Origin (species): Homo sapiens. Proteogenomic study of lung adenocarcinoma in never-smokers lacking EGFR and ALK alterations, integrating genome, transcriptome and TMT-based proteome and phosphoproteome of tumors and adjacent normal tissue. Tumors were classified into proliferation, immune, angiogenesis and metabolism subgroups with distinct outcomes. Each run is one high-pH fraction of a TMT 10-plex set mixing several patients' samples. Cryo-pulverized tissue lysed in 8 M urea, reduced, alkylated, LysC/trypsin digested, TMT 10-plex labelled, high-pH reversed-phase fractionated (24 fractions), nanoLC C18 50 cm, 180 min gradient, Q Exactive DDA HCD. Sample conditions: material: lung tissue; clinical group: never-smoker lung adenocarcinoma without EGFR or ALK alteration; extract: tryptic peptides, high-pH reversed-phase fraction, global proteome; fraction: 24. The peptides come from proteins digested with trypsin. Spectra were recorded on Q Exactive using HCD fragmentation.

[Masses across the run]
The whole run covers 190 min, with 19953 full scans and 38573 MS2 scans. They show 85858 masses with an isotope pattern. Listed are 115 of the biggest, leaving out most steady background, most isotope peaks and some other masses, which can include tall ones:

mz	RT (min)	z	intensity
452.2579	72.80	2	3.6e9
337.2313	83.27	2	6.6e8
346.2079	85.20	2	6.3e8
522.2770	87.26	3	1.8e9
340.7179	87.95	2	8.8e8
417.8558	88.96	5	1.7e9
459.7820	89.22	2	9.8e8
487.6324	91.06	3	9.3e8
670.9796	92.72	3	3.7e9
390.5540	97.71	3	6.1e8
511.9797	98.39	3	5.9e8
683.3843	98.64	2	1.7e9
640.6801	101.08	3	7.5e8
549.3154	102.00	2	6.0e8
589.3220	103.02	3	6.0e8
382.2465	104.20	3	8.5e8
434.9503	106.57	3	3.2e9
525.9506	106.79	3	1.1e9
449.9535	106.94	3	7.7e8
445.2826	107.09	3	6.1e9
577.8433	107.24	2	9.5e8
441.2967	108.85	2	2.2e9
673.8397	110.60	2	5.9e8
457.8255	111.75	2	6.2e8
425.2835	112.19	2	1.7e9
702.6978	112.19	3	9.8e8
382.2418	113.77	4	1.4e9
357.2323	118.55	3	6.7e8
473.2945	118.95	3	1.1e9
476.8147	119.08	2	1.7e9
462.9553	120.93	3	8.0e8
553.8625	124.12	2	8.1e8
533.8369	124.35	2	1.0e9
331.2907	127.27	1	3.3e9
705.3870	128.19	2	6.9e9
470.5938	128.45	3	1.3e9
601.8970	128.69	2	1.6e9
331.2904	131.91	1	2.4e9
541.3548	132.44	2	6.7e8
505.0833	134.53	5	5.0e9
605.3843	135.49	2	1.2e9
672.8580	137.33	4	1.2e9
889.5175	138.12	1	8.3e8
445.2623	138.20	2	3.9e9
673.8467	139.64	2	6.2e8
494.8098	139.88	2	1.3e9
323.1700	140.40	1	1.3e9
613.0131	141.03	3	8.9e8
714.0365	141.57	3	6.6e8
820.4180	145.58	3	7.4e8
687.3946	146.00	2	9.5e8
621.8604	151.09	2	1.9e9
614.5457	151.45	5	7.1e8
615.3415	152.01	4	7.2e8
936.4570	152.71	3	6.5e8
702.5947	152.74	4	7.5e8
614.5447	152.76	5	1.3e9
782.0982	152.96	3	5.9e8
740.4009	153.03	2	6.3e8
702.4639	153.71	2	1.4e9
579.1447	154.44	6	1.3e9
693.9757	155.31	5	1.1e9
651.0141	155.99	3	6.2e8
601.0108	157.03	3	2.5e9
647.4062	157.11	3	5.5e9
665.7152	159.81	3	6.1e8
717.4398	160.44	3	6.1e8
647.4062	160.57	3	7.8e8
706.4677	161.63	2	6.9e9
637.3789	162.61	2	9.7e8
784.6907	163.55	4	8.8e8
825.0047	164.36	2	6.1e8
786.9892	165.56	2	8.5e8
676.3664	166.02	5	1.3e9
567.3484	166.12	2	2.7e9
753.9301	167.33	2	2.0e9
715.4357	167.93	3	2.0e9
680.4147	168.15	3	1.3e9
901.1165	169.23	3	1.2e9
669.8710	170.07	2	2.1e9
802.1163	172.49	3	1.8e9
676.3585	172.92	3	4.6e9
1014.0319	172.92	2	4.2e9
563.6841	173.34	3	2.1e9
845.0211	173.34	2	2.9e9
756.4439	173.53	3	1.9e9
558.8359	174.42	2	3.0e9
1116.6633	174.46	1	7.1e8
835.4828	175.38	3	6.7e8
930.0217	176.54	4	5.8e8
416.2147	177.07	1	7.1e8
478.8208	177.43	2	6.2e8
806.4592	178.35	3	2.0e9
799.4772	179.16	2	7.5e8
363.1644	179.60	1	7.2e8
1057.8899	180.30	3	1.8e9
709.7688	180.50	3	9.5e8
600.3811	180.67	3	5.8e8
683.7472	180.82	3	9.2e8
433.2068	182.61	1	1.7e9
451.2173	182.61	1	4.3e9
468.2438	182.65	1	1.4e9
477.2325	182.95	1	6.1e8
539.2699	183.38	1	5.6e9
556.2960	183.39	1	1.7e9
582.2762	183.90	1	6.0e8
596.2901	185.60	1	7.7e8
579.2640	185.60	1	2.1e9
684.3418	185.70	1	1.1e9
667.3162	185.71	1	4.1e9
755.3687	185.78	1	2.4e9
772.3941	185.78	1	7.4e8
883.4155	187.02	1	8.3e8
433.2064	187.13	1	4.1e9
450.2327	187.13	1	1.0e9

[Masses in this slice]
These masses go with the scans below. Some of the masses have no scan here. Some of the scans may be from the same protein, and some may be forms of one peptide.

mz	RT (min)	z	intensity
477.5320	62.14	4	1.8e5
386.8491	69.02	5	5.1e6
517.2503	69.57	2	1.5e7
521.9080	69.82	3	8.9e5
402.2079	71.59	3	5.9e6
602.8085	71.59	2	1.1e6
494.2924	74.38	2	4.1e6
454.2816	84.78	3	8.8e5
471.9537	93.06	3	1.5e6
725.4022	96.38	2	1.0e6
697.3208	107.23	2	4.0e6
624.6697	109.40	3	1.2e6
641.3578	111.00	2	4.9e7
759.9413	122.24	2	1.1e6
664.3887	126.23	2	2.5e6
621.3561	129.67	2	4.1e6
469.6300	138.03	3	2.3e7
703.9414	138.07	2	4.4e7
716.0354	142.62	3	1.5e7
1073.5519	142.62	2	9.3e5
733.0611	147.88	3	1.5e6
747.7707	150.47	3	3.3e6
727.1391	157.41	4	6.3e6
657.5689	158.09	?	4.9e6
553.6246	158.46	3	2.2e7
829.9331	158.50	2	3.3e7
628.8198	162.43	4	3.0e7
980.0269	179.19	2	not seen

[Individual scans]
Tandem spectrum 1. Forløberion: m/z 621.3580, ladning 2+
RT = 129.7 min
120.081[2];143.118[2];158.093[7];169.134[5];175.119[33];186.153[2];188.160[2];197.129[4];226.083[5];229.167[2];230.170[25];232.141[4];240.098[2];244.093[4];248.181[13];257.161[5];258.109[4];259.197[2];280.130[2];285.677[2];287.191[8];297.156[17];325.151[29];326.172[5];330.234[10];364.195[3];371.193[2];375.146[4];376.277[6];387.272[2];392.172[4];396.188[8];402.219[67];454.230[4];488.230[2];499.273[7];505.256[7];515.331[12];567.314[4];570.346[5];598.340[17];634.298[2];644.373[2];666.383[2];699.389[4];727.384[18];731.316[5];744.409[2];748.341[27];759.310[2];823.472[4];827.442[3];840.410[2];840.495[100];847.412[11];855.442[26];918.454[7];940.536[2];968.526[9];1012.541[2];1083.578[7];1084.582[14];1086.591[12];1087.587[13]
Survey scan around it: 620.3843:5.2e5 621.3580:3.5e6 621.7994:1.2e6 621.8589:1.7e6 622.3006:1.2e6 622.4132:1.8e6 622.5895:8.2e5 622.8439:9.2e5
Fragment matches:
175.119  y(1)
387.272  y(3)
515.331  y(4)
644.373  y(5)
840.495  y(7)
287.191  b(1)
402.219  b(2)
499.273  b(3)
598.340  b(4)
727.384  b(5)
855.442  b(6)
968.526  b(7)
158.093  y(1)-NH3
257.161  y(2)-NH3
823.472  y(7)-NH3
259.197  a(1)
570.346  a(4)
699.389  a(5)
827.442  a(6)
940.536  a(7)
169.134  int. PV-CO
197.129  int. PV
240.098  int. EQ-H2O
258.109  int. EQ
326.172  int. PVE
371.193  int. EQL
454.230  int. PVEQ
567.314  int. PVEQL
666.383  int. PVEQLV
230.170  cleaved tag
Rank 1: [TMT6plex]-GDPVEQLVR
Reliability: high

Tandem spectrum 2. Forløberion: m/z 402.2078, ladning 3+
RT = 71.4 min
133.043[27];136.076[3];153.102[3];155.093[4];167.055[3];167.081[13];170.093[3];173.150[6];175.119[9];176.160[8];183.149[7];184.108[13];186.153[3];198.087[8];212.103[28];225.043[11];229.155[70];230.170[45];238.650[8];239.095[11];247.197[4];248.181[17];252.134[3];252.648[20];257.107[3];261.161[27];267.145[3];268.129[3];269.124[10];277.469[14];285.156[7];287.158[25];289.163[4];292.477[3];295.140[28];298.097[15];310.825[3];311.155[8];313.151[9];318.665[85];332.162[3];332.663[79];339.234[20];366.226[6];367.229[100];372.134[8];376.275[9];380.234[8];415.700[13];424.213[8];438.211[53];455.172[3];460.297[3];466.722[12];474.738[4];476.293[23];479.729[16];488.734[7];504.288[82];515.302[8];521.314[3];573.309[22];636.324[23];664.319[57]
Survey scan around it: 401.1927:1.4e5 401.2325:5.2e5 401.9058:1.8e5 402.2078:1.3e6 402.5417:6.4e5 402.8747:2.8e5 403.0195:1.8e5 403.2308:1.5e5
Fragment matches:
229.155  y(2)
367.229  b(1)
504.288  b(2)
252.648  b(2)^2
664.319  b(3)
332.663  b(3)^2
438.211  b(5)^2
488.734  b(6)^2
479.729  b(6)-H2O^2
339.234  a(1)
476.293  a(2)
636.324  a(3)
184.108  int. PN-CO
212.103  int. PN
295.140  int. PNT-H2O
298.097  int. HC[Carbamidomethyl]
313.151  int. PNT
372.134  int. C[Carbamidomethyl]PN
133.043  imm. C(cam)
230.170  cleaved tag
Rank 1: [TMT6plex]-HHC[Carbamidomethyl]PNTPI
Reliability: fairly high

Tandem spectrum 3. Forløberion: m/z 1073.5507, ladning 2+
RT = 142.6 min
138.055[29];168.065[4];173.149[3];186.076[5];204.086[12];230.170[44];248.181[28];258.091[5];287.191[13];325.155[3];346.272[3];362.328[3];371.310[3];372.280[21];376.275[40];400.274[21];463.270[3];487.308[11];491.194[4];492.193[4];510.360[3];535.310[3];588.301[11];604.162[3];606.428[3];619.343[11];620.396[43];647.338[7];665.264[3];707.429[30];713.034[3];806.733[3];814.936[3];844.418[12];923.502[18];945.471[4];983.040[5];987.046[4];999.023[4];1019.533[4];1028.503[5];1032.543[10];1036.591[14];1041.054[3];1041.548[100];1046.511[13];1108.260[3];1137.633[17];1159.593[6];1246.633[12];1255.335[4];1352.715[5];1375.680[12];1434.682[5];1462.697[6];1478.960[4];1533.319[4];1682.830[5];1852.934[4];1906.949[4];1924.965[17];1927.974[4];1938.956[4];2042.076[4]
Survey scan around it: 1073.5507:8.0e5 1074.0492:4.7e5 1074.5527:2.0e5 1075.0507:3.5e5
Fragment matches:
376.275  y(1)
620.396  y(3)
707.429  y(4)
923.502  y(6)
1036.591  y(7)
1137.633  y(8)
1352.715  y(10)
287.191  b(1)
400.274  b(2)
487.308  b(3)
647.338  b(4)
1682.830  y(13)-CH4SO
844.418  b(6)-CH4SO
945.471  b(7)-CH4SO
1046.511  b(8)-CH4SO
1159.593  b(9)-CH4SO
1246.633  b(10)-CH4SO
1462.697  b(12)-CH4SO
372.280  a(2)
619.343  a(4)
1041.548  precursor-CH4SO^2
230.170  cleaved tag
Rank 1: [TMT6plex]-GISC[Carbamidomethyl]M[Oxidation]NTTLSESPFK[TMT6plex]
Reliability: high

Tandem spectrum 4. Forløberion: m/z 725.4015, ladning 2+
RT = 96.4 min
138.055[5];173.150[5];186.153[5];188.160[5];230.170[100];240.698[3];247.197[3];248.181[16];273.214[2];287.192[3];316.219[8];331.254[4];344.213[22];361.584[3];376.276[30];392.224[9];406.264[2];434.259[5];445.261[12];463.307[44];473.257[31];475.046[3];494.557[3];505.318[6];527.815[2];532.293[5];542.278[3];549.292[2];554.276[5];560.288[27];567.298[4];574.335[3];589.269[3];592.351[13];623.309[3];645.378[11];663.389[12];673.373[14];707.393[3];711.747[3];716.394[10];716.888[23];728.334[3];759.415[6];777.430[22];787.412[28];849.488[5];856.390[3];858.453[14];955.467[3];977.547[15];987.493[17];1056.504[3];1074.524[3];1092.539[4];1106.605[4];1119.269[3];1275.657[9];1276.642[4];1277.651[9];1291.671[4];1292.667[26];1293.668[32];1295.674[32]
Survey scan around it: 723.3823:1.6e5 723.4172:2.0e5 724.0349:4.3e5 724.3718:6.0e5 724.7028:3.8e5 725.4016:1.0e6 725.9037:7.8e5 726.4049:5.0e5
Fragment matches:
376.276  y(1)
463.307  y(2)
592.351  y(3)
663.389  y(4)
777.430  y(5)
977.547  y(7)
344.213  b(1)
473.257  b(2)
560.288  b(3)
673.373  b(4)
787.412  b(5)
858.453  b(6)
987.493  b(7)
1074.524  b(8)
574.335  y(3)-H2O
645.378  y(4)-H2O
759.415  y(5)-H2O
542.278  b(3)-H2O
316.219  a(1)
445.261  a(2)
532.293  a(3)
716.394  precursor-H2O^2
716.888  precursor-NH3^2
230.170  cleaved tag
Rank 1: [TMT6plex]-NESLNAESK[TMT6plex]
Reliability: high

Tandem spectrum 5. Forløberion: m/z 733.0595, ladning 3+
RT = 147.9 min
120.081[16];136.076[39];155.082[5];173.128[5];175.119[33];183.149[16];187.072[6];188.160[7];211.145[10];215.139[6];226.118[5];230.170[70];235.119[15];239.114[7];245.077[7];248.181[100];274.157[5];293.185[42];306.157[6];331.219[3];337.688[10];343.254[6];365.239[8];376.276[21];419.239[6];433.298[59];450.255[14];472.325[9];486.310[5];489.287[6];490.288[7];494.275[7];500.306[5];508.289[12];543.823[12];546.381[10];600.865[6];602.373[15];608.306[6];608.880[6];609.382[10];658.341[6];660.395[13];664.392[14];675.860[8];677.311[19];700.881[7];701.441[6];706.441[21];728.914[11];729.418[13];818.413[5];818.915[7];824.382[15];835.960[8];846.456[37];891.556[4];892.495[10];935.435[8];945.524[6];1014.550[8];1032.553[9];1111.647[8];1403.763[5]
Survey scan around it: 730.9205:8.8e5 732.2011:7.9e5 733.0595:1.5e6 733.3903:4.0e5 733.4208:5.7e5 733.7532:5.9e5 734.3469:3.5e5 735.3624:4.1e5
Fragment matches:
175.119  y(1)
331.219  y(2)
337.688  y(5)^2
675.860  y(11)^2
450.255  b(2)
660.395  b(4)
846.456  b(6)
945.524  b(7)
1032.553  b(8)
935.435  y(7)-NH3
1014.550  b(8)-H2O
365.239  a(1)
136.076  imm. Y
230.170  cleaved tag
Rank 1: [TMT6plex]-YGPIADVSIVYDQQSRR via the M+1 peak
Reliability: high

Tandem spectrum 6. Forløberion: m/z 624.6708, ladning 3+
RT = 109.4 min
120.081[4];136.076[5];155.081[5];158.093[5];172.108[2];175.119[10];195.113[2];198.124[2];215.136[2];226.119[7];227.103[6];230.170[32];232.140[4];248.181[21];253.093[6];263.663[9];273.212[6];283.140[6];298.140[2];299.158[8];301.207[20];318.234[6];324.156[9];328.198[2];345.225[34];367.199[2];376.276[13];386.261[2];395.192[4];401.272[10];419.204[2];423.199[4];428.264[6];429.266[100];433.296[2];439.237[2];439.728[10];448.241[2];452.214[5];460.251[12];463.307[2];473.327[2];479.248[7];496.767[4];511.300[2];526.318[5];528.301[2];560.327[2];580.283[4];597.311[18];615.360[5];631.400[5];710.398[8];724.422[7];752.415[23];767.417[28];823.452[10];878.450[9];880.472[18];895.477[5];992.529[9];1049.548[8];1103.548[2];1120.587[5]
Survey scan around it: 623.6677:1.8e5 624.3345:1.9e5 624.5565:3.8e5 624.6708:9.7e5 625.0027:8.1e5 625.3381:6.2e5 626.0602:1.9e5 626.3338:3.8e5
Fragment matches:
175.119  y(1)
232.140  y(2)
345.225  y(3)
460.251  y(4)
597.311  y(5)
299.158  y(5)^2
710.398  y(6)
767.417  y(7)
895.477  y(8)
448.241  y(8)^2
992.529  y(9)
496.767  y(9)^2
1049.548  y(10)
1120.587  y(11)
301.207  b(1)
429.266  b(2)
526.318  b(3)
752.415  b(5)
823.452  b(6)
880.472  b(7)
158.093  y(1)-NH3
328.198  y(3)-NH3
580.283  y(5)-NH3
878.450  y(8)-NH3
439.237  y(8)-H2O^2
439.728  y(8)-NH3^2
273.212  a(1)
401.272  a(2)
724.422  a(5)
155.081  int. GP
195.113  int. PP
198.124  int. QP-CO
226.119  int. QP
227.103  int. PE
253.093  int. HD
283.140  int. GPQ
298.140  int. PEA
324.156  int. PPE
395.192  int. PPEA
423.199  int. GLHD
452.214  int. QPPE
230.170  cleaved tag
Rank 1: [TMT6plex]-AQPPEAGPQGLHDLGR
Reliability: high

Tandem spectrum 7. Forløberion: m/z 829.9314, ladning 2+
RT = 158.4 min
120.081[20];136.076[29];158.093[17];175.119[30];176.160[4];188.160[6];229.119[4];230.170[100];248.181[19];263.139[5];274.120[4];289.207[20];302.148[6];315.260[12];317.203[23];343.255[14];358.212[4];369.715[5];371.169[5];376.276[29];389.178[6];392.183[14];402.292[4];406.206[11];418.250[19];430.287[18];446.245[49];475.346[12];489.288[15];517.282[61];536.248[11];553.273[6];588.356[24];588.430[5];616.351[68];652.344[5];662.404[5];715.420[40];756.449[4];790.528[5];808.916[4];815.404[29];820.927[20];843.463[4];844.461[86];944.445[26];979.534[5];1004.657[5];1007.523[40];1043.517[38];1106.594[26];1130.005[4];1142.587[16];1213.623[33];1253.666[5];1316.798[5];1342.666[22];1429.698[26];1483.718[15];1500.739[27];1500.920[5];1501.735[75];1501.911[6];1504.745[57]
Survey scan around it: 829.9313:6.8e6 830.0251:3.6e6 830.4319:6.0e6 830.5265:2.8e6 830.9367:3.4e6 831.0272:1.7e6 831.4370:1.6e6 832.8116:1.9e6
Fragment matches:
175.119  y(1)
406.206  y(4)
553.273  y(5)
652.344  y(6)
815.404  y(7)
944.445  y(8)
1043.517  y(9)
1142.587  y(10)
1213.623  y(11)
1342.666  y(12)
317.203  b(1)
446.245  b(2)
517.282  b(3)
616.351  b(4)
715.420  b(5)
844.461  b(6)
1007.523  b(7)
1106.594  b(8)
1253.666  b(9)
158.093  y(1)-NH3
302.148  y(3)-NH3
389.178  y(4)-NH3
536.248  y(5)-NH3
289.207  a(1)
418.250  a(2)
489.288  a(3)
588.356  a(4)
979.534  a(7)
820.927  precursor-H2O^2
229.119  int. VE
263.139  int. YV
392.183  int. VEY
120.081  imm. F
136.076  imm. Y
230.170  cleaved tag
Rank 1: [TMT6plex]-SEAVVEYVFSGSR
Reliability: high

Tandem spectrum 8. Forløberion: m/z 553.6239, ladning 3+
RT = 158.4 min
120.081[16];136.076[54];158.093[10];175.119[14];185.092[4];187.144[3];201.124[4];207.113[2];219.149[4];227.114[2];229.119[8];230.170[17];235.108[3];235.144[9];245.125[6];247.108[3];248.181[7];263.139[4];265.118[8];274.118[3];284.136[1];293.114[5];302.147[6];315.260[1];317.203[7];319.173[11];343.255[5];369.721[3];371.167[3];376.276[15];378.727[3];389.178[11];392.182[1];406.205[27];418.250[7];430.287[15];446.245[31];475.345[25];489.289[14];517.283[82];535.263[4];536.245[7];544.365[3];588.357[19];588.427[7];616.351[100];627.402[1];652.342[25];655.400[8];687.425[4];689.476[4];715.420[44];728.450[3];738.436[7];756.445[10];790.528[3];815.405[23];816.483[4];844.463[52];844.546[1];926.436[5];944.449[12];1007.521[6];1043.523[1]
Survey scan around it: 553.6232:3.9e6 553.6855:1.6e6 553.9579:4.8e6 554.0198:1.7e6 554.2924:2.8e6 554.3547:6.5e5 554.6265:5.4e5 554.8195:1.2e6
The same neutral mass as scan 7, at another charge and at about the same time. Recurring here: scan 7's b(6), b(7), y(1), y(4), y(6), y(7), y(8) and y(9).
Fragment matches:
175.119  y(1)
319.173  y(3)
406.205  y(4)
652.342  y(6)
815.405  y(7)
944.449  y(8)
1043.523  y(9)
317.203  b(1)
446.245  b(2)
517.283  b(3)
616.351  b(4)
715.420  b(5)
844.463  b(6)
1007.521  b(7)
158.093  y(1)-NH3
245.125  y(2)-NH3
302.147  y(3)-NH3
389.178  y(4)-NH3
535.263  y(5)-H2O
536.245  y(5)-NH3
926.436  y(8)-H2O
418.250  a(2)
489.289  a(3)
588.357  a(4)
687.425  a(5)
201.124  int. VE-CO
207.113  int. FS-CO
229.119  int. VE
235.108  int. FS
235.144  int. YV-CO
263.139  int. YV
265.118  int. EY-CO
293.114  int. EY
392.182  int. VEY
120.081  imm. F
136.076  imm. Y
230.170  cleaved tag
Rank 1: [TMT6plex]-SEAVVEYVFSGSR
Reliability: high

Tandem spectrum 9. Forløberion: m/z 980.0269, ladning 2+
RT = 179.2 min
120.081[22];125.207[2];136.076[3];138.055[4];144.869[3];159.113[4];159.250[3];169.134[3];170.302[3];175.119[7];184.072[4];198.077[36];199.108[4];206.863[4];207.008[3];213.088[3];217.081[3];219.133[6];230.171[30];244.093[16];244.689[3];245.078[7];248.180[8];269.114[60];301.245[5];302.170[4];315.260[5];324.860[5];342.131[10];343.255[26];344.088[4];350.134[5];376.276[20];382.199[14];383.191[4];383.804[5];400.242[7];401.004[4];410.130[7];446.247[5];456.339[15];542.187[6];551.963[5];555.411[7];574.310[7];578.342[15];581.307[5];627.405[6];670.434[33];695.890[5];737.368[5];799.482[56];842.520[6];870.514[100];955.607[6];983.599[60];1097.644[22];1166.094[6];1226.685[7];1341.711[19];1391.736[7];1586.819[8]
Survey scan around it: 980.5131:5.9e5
Fragment matches:
219.133  y(2)
343.255  b(1)
456.339  b(2)
555.411  b(3)
670.434  b(4)
799.482  b(5)
870.514  b(6)
983.599  b(7)
1097.644  b(8)
1226.685  b(9)
1341.711  b(10)
315.260  a(1)
842.520  a(6)
955.607  a(7)
217.081  int. DE-CO
244.093  int. NE
245.078  int. DE
230.171  cleaved tag
Rank 1: [TMT6plex]-LIVDEAINEDNSVVSL
Reliability: high

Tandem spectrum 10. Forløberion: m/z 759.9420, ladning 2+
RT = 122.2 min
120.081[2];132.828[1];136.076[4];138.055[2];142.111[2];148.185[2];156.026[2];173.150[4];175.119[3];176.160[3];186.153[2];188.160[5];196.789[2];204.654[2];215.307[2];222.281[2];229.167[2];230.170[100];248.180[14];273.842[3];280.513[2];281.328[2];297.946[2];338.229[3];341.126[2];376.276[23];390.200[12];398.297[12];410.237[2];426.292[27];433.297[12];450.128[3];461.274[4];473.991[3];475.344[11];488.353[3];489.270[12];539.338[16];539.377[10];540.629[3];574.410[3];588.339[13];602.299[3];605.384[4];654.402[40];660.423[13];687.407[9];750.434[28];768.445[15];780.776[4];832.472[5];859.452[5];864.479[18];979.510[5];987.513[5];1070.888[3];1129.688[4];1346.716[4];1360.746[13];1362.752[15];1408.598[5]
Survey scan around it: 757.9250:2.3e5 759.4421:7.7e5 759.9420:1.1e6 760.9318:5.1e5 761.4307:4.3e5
Fragment matches:
376.276  y(1)
433.297  y(2)
660.423  y(5)
832.472  y(7)
1129.688  y(10)
390.200  b(1)
489.270  b(2)
588.339  b(3)
687.407  b(4)
859.452  b(6)
987.513  b(8)
461.274  a(2)
230.170  cleaved tag
Rank 1: [TMT6plex]-C[Carbamidomethyl]VVVGDGAVGK[TMT6plex]
Reliability: high

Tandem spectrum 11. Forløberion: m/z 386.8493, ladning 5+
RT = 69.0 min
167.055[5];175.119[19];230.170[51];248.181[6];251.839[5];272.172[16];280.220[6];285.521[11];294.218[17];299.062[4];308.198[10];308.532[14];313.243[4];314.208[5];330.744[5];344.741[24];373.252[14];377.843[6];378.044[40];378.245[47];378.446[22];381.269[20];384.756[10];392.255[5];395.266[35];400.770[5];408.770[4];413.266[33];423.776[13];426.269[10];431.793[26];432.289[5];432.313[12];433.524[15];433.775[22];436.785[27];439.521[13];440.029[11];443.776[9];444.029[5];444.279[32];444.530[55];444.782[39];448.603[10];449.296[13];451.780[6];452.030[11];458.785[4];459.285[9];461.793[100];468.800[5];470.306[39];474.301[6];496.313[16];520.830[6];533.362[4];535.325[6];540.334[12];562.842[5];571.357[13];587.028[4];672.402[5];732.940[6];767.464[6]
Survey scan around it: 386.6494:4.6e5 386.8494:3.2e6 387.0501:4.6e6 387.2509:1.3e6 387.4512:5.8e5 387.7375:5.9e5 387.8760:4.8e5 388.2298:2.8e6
Fragment matches:
175.119  y(1)
272.172  y(2)
470.306  y(6)^2
520.830  y(7)^2
571.357  y(8)^2
672.402  y(10)^2
448.603  y(10)^3
294.218  b(1)^2
344.741  b(2)^2
395.266  b(3)^2
496.313  b(5)^2
384.756  y(4)-NH3^2
413.266  y(5)-NH3^2
461.793  y(6)-NH3^2
562.842  y(8)-NH3^2
436.785  b(4)-H2O^2
230.170  cleaved tag
Rank 1: [TMT6plex]-K[TMT6plex]TTTTPGRK[TMT6plex]PR
Reliability: high

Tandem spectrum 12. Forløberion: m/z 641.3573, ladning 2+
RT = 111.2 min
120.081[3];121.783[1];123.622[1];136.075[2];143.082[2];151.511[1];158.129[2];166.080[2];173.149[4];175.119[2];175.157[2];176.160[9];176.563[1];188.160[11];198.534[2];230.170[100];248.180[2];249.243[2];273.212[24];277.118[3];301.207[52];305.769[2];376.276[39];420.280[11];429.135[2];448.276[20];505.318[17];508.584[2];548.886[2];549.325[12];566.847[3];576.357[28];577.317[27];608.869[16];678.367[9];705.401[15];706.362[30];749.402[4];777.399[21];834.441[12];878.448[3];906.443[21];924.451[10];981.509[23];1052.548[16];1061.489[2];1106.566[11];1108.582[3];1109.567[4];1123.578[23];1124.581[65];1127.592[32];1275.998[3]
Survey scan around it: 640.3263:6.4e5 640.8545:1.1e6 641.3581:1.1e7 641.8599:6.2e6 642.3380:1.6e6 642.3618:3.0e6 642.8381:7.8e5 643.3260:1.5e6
Fragment matches:
376.276  y(1)
505.318  y(2)
576.357  y(3)
705.401  y(4)
834.441  y(5)
981.509  y(6)
301.207  b(1)
448.276  b(2)
577.317  b(3)
706.362  b(4)
777.399  b(5)
906.443  b(6)
273.212  a(1)
420.280  a(2)
549.325  a(3)
678.367  a(4)
749.402  a(5)
878.448  a(6)
277.118  int. FE
120.081  imm. F
230.170  cleaved tag
Rank 1: [TMT6plex]-AFEEAEK[TMT6plex]
Reliability: high

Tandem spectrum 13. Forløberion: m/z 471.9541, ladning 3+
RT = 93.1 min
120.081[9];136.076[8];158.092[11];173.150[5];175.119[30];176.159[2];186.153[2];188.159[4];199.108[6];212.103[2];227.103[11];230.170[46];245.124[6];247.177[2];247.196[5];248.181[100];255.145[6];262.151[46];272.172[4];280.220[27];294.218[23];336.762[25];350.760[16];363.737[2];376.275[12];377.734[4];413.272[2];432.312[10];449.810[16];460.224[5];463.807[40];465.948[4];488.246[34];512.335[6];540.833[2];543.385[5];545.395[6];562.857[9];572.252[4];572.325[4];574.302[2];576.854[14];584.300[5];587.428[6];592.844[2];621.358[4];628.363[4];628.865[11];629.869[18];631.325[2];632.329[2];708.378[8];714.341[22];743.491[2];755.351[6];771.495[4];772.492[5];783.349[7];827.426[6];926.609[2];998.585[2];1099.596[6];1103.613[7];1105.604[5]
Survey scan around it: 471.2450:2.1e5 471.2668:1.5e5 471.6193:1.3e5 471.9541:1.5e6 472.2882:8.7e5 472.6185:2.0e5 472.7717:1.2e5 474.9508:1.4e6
Fragment matches:
175.119  y(1)
262.151  y(2)
488.246  y(4)
714.341  y(6)
827.426  y(7)
587.428  b(1)
294.218  b(1)^2
350.760  b(2)^2
926.609  b(4)
463.807  b(4)^2
512.335  b(5)^2
576.854  b(6)^2
158.092  y(1)-NH3
245.124  y(2)-NH3
465.948  precursor-H2O^3
230.170  cleaved tag
Rank 1: [TMT6plex]-K[TMT6plex]LPEPESR
Reliability: high

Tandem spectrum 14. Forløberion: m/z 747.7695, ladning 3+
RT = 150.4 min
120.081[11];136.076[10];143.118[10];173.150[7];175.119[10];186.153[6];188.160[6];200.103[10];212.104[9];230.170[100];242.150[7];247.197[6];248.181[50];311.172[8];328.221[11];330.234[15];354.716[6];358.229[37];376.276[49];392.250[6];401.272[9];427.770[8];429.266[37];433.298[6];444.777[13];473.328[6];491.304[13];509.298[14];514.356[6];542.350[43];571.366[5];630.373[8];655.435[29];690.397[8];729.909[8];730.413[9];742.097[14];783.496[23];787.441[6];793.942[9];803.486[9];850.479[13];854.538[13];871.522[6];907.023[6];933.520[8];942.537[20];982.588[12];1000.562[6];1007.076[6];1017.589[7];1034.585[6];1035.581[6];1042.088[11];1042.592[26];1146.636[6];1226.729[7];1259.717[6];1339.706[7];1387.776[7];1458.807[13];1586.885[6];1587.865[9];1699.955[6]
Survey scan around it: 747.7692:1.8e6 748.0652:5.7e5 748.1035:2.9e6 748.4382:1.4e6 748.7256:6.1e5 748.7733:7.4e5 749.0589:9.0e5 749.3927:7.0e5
Fragment matches:
376.276  y(1)
491.304  y(2)
444.777  y(5)^2
1017.589  y(6)
509.298  y(6)^2
1146.636  y(7)
1259.717  y(8)
1387.776  y(9)
1458.807  y(10)
729.909  y(10)^2
1586.885  y(11)
793.942  y(11)^2
1699.955  y(12)
850.479  y(12)^2
907.023  y(13)^2
942.537  y(14)^2
358.229  b(1)
429.266  b(2)
542.350  b(3)
655.435  b(4)
783.496  b(5)
854.538  b(6)
982.588  b(7)
933.520  b(14)^2
871.522  y(5)-NH3
1000.562  y(6)-NH3
330.234  a(1)
401.272  a(2)
514.356  a(3)
742.097  precursor-NH3^3
200.103  int. QA
242.150  int. LQ
230.170  cleaved tag
730.413  y(10)^2 M+1
Rank 1: [TMT6plex]-QALLQAQLEEQLRDK[TMT6plex]
Reliability: high

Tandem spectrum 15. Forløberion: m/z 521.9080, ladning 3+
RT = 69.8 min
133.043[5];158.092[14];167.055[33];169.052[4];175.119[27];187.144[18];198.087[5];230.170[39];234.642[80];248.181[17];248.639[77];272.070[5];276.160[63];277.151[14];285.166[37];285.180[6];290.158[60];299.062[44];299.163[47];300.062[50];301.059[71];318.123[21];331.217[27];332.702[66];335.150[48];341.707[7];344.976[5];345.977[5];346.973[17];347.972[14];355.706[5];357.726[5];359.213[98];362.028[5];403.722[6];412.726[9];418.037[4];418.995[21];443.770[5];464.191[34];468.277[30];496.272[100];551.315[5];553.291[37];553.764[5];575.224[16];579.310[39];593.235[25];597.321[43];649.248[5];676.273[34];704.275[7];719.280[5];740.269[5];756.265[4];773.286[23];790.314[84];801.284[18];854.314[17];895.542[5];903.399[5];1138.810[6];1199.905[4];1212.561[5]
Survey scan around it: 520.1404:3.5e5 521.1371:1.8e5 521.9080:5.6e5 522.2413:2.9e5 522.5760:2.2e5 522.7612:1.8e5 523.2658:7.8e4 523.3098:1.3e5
Fragment matches:
175.119  y(1)
335.150  y(2)
464.191  y(3)
593.235  y(4)
740.269  y(5)
854.314  y(6)
359.213  b(1)
496.272  b(2)
248.639  b(2)^2
597.321  b(3)
299.163  b(3)^2
355.706  b(4)^2
412.726  b(5)^2
158.092  y(1)-NH3
318.123  y(2)-NH3
575.224  y(4)-H2O
676.273  y(5)-CH4SO
790.314  y(6)-CH4SO
903.399  y(7)-CH4SO
579.310  b(3)-H2O
290.158  b(3)-H2O^2
403.722  b(5)-H2O^2
331.217  a(1)
468.277  a(2)
133.043  imm. C(cam)
230.170  cleaved tag
Rank 1: [TMT6plex]-EHTINM[Oxidation]EEC[Carbamidomethyl]R
Reliability: high

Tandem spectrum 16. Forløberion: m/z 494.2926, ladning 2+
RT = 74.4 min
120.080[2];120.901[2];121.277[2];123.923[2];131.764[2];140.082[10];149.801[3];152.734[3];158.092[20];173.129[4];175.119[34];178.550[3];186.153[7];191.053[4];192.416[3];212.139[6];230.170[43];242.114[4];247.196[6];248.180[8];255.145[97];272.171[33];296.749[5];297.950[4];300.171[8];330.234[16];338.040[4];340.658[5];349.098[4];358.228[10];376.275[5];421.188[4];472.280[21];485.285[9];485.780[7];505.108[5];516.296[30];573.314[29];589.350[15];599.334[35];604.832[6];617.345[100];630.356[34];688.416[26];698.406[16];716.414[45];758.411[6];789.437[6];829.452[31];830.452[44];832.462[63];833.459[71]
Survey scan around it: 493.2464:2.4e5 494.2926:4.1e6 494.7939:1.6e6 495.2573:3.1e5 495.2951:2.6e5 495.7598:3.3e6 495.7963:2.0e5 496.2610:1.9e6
Fragment matches:
175.119  y(1)
272.171  y(2)
630.356  y(6)
358.228  b(1)
516.296  b(3)
617.345  b(4)
716.414  b(5)
158.092  y(1)-NH3
255.145  y(2)-NH3
599.334  b(4)-H2O
698.406  b(5)-H2O
330.234  a(1)
589.350  a(4)
688.416  a(5)
485.285  precursor-H2O^2
485.780  precursor-NH3^2
230.170  cleaved tag
Rank 1: [TMT6plex]-QGTTVPR
Reliability: fairly high

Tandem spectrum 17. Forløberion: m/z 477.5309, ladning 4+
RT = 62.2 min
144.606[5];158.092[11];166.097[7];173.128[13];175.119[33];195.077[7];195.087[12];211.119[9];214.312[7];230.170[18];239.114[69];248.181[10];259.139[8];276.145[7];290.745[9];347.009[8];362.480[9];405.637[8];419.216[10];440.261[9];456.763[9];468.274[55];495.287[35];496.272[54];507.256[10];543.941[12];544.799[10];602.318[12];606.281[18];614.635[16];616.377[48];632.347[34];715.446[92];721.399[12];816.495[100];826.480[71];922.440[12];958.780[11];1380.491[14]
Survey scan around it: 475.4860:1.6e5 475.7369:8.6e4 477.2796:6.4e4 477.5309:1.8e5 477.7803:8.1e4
Fragment matches: none made
Rank 1: no reliable match

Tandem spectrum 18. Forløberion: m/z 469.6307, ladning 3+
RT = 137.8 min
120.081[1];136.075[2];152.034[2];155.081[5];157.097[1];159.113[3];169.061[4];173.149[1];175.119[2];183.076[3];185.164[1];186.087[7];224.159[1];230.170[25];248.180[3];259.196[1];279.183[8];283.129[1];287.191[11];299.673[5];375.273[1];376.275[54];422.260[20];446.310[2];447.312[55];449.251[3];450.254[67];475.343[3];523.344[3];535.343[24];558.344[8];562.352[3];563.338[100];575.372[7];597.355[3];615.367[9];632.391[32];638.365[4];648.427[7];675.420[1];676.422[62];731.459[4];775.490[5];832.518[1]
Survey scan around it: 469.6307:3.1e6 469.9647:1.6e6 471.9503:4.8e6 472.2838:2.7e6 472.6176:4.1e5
Fragment matches:
376.275  y(1)
447.312  y(2)
224.159  y(2)^2
575.372  y(3)
632.391  y(4)
731.459  y(5)
287.191  b(1)
450.254  b(2)
563.338  b(3)
676.422  b(4)
775.490  b(5)
832.518  b(6)
558.344  y(3)-NH3
615.367  y(4)-NH3
259.196  a(1)
422.260  a(2)
535.343  a(3)
648.427  a(4)
157.097  int. VG
186.087  int. GQ
136.075  imm. Y
230.170  cleaved tag
Rank 1: [TMT6plex]-GYILVGQAK[TMT6plex]
Reliability: high

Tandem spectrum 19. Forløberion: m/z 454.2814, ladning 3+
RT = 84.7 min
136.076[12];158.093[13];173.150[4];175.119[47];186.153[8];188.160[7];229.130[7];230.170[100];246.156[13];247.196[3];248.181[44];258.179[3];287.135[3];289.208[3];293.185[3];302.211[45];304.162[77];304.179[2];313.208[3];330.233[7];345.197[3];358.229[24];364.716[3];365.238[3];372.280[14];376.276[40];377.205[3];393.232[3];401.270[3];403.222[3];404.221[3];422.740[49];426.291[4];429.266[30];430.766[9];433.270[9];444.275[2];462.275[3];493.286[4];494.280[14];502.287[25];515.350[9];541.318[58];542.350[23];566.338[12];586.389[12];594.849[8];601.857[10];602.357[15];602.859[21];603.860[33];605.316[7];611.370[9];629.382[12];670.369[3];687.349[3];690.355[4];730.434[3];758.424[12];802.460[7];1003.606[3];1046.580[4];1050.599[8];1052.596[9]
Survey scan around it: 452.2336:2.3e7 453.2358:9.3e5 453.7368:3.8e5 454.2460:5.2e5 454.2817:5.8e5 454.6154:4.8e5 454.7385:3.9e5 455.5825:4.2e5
Fragment matches:
376.276  y(1)
302.211  y(3)^2
1003.606  y(7)
358.229  b(1)
429.266  b(2)
542.350  b(3)
629.382  b(4)
758.424  b(5)
493.286  b(7)^2
515.350  y(2)-NH3
258.179  y(2)-NH3^2
586.389  y(3)-NH3
802.460  y(5)-NH3
611.370  b(4)-H2O
330.233  a(1)
401.270  a(2)
730.434  a(5)
230.170  cleaved tag
Rank 1: [TMT6plex]-QALSEARK[TMT6plex]
Reliability: medium

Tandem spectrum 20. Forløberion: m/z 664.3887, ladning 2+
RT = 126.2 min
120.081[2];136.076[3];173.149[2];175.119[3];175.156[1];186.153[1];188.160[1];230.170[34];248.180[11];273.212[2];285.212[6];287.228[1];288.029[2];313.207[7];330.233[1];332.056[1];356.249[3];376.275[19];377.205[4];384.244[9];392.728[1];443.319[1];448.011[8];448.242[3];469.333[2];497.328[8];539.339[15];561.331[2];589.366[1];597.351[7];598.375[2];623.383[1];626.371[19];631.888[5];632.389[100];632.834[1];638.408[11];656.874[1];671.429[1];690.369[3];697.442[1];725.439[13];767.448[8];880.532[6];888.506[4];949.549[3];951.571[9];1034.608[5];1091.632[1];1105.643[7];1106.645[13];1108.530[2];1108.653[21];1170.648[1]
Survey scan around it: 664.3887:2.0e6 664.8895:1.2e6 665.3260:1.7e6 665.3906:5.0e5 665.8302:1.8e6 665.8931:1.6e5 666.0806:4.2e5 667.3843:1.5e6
Fragment matches:
376.275  y(1)
539.339  y(2)
638.408  y(3)
767.448  y(4)
880.532  y(5)
951.571  y(6)
377.205  b(1)
448.242  b(2)
561.331  b(3)
690.369  b(4)
384.244  b(2)-CH4SO
497.328  b(3)-CH4SO
626.371  b(4)-CH4SO
725.439  b(5)-CH4SO
888.506  b(6)-CH4SO
632.389  precursor-CH4SO^2
136.076  imm. Y
230.170  cleaved tag
Rank 1: [TMT6plex]-M[Oxidation]ALEVYK[TMT6plex]
Reliability: high

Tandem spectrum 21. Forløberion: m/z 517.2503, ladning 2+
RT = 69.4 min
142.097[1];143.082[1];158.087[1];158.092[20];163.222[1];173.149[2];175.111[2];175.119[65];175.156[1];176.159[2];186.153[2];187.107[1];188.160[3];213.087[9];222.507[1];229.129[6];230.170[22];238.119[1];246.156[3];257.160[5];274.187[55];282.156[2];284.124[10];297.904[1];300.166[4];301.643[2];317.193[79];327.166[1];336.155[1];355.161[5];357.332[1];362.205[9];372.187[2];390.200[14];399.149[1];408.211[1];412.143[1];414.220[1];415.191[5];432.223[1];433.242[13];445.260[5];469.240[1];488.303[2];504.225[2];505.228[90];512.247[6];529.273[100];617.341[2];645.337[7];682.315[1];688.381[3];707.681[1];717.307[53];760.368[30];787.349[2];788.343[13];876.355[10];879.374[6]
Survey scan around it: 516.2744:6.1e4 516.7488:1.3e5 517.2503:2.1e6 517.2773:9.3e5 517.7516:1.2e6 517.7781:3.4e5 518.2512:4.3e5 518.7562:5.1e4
Fragment matches:
175.119  y(1)
246.156  y(2)
317.193  y(3)
432.223  y(4)
529.273  y(5)
390.200  b(1)
505.228  b(2)
717.307  b(4)
788.343  b(5)
158.092  y(1)-NH3
229.129  y(2)-NH3
300.166  y(3)-NH3
415.191  y(4)-NH3
512.247  y(5)-NH3
362.205  a(1)
143.082  int. AA
213.087  int. DP
284.124  int. PDA
355.161  int. PDAA
399.149  int. DPDA
230.170  cleaved tag
Rank 1: [TMT6plex]-C[Carbamidomethyl]DPDAAR
Reliability: high

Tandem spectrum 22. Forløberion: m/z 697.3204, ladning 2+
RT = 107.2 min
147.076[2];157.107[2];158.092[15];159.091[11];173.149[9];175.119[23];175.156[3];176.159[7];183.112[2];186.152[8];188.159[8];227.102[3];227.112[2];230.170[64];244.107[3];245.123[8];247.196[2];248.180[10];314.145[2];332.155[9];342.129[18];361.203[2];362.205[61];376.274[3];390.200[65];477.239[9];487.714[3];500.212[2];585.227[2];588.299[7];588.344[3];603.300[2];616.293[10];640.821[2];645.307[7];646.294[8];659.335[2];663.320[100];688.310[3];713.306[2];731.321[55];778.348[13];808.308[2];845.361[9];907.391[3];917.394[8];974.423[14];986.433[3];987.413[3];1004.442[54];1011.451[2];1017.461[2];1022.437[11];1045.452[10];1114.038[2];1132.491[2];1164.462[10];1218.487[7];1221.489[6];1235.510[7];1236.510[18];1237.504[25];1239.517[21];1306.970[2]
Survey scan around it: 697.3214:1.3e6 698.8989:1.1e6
Fragment matches:
175.119  y(1)
477.239  y(5)
663.320  y(6)
778.348  y(7)
907.391  y(8)
1004.442  y(9)
390.200  b(1)
616.293  b(3)
731.321  b(4)
917.394  b(5)
974.423  b(6)
1045.452  b(7)
1132.491  b(8)
157.107  y(1)-H2O
158.092  y(1)-NH3
245.123  y(2)-NH3
332.155  y(3)-NH3
645.307  y(6)-H2O
646.294  y(6)-NH3
986.433  y(9)-H2O
987.413  y(9)-NH3
713.306  b(4)-H2O
362.205  a(1)
588.299  a(3)
1017.461  a(7)
688.310  precursor-H2O^2
227.102  int. PE
244.107  int. WG
342.129  int. PED
585.227  int. PEDWG
159.091  imm. W
230.170  cleaved tag
Rank 1: [TMT6plex]-C[Carbamidomethyl]PEDWGASSR
Reliability: high

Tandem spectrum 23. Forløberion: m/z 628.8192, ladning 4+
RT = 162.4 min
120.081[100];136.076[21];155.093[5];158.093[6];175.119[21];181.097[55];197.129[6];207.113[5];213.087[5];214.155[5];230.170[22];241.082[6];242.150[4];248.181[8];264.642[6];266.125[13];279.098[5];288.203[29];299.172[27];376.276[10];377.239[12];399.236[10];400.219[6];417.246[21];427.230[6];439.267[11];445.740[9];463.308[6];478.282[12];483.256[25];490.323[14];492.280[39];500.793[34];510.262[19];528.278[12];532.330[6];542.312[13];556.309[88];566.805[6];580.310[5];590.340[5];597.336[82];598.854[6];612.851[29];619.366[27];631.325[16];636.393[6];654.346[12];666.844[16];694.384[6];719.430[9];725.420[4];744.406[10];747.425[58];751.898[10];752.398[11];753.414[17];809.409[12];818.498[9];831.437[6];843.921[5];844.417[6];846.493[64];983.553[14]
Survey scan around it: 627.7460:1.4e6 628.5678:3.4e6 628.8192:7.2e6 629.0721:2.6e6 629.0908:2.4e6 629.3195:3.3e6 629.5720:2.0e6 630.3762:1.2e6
Fragment matches:
175.119  y(1)
288.203  y(2)
417.246  y(3)
377.239  b(1)
490.323  b(2)
619.366  b(3)
747.425  b(4)
846.493  b(5)
983.553  b(6)
492.280  b(6)^2
556.309  b(7)^2
612.851  b(8)^2
694.384  b(9)^2
751.898  b(10)^2
809.409  b(11)^2
158.093  y(1)-NH3
399.236  y(3)-H2O
400.219  y(3)-NH3
597.336  y(5)-CH4SO
744.406  y(6)-CH4SO
831.437  y(7)-CH4SO
843.921  b(12)-H2O^2
844.417  b(12)-NH3^2
719.430  a(4)
818.498  a(5)
214.155  int. QL-CO
242.150  int. QL
266.125  int. HQ
279.098  int. YD
120.081  imm. F
136.076  imm. Y
230.170  cleaved tag
752.398  b(10)^2 M+1
Rank 1: [TMT6plex]-FLEQVHQLYDDSFPM[Oxidation]EIR
Reliability: fairly high

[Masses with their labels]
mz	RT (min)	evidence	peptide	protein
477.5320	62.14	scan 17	unlabelled	-
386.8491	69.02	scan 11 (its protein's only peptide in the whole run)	[TMT6plex]-K[TMT6plex]TTTTPGRK[TMT6plex]PR	HMGA1 (rests on one peptide)
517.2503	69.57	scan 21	[TMT6plex]-C[Carbamidomethyl]DPDAAR	PPA1
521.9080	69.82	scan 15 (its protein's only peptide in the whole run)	[TMT6plex]-EHTINM[Oxidation]EEC[Carbamidomethyl]R	IFI35 (rests on one peptide)
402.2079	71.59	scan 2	[TMT6plex]-HHC[Carbamidomethyl]PNTPI	RAC1
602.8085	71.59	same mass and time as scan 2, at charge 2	[TMT6plex]-HHC[Carbamidomethyl]PNTPI	RAC1
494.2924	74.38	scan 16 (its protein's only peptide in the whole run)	[TMT6plex]-QGTTVPR	VASN (rests on one peptide)
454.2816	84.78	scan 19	[TMT6plex]-QALSEARK[TMT6plex] (uncertain)	CROCC (or a close relative), if the peptide is right
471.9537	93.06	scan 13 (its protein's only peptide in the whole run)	[TMT6plex]-K[TMT6plex]LPEPESR	MCAM (rests on one peptide)
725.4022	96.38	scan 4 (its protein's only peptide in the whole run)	[TMT6plex]-NESLNAESK[TMT6plex]	UBR7 (rests on one peptide)
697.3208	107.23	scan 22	[TMT6plex]-C[Carbamidomethyl]PEDWGASSR	MRC1
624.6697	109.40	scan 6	[TMT6plex]-AQPPEAGPQGLHDLGR	ESYT2
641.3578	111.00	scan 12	[TMT6plex]-AFEEAEK[TMT6plex]	VCP
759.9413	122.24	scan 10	[TMT6plex]-C[Carbamidomethyl]VVVGDGAVGK[TMT6plex]	RAC1 (or a close relative)
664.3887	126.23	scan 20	[TMT6plex]-M[Oxidation]ALEVYK[TMT6plex]	C4BPA
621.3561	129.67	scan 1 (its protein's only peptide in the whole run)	[TMT6plex]-GDPVEQLVR	TNS2 (rests on one peptide)
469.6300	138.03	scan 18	[TMT6plex]-GYILVGQAK[TMT6plex]	C4BPA
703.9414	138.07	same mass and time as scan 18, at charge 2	[TMT6plex]-GYILVGQAK[TMT6plex]	C4BPA
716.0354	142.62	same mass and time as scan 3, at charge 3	[TMT6plex]-GISC[Carbamidomethyl]M[Oxidation]NTTLSESPFK[TMT6plex]	PPA1
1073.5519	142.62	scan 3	[TMT6plex]-GISC[Carbamidomethyl]M[Oxidation]NTTLSESPFK[TMT6plex]	PPA1
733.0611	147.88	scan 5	[TMT6plex]-YGPIADVSIVYDQQSRR via the M+1 peak	TRA2B
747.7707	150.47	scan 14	[TMT6plex]-QALLQAQLEEQLRDK[TMT6plex]	CROCC
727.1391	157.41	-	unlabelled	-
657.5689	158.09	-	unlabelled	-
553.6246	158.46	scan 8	[TMT6plex]-SEAVVEYVFSGSR	SND1
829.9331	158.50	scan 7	[TMT6plex]-SEAVVEYVFSGSR	SND1
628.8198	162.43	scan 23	[TMT6plex]-FLEQVHQLYDDSFPM[Oxidation]EIR	STAT1
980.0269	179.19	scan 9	[TMT6plex]-LIVDEAINEDNSVVSL	VCP

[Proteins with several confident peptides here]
- Scans 2 and 10: 2 peptides of Ras-related C3 botulinum toxin substrate 1 (RAC1, P63000). These scans cover residues 6-16 and 103-110 of its 192 residues. 1 of the peptides could also come from a close relative.
- Scans 3 and 21: 2 peptides of Inorganic pyrophosphatase (PPA1, Q15181). These scans cover residues 239-260 of its 289 residues.
- Scans 9 and 12: 2 peptides of Transitional endoplasmic reticulum ATPase (VCP, P55072). These scans cover residues 26-41 and 289-295 of its 806 residues.
- Scans 18 and 20: 2 peptides of C4b-binding protein alpha chain (C4BPA, P04003). These scans cover residues 457-465 and 567-573 of its 597 residues.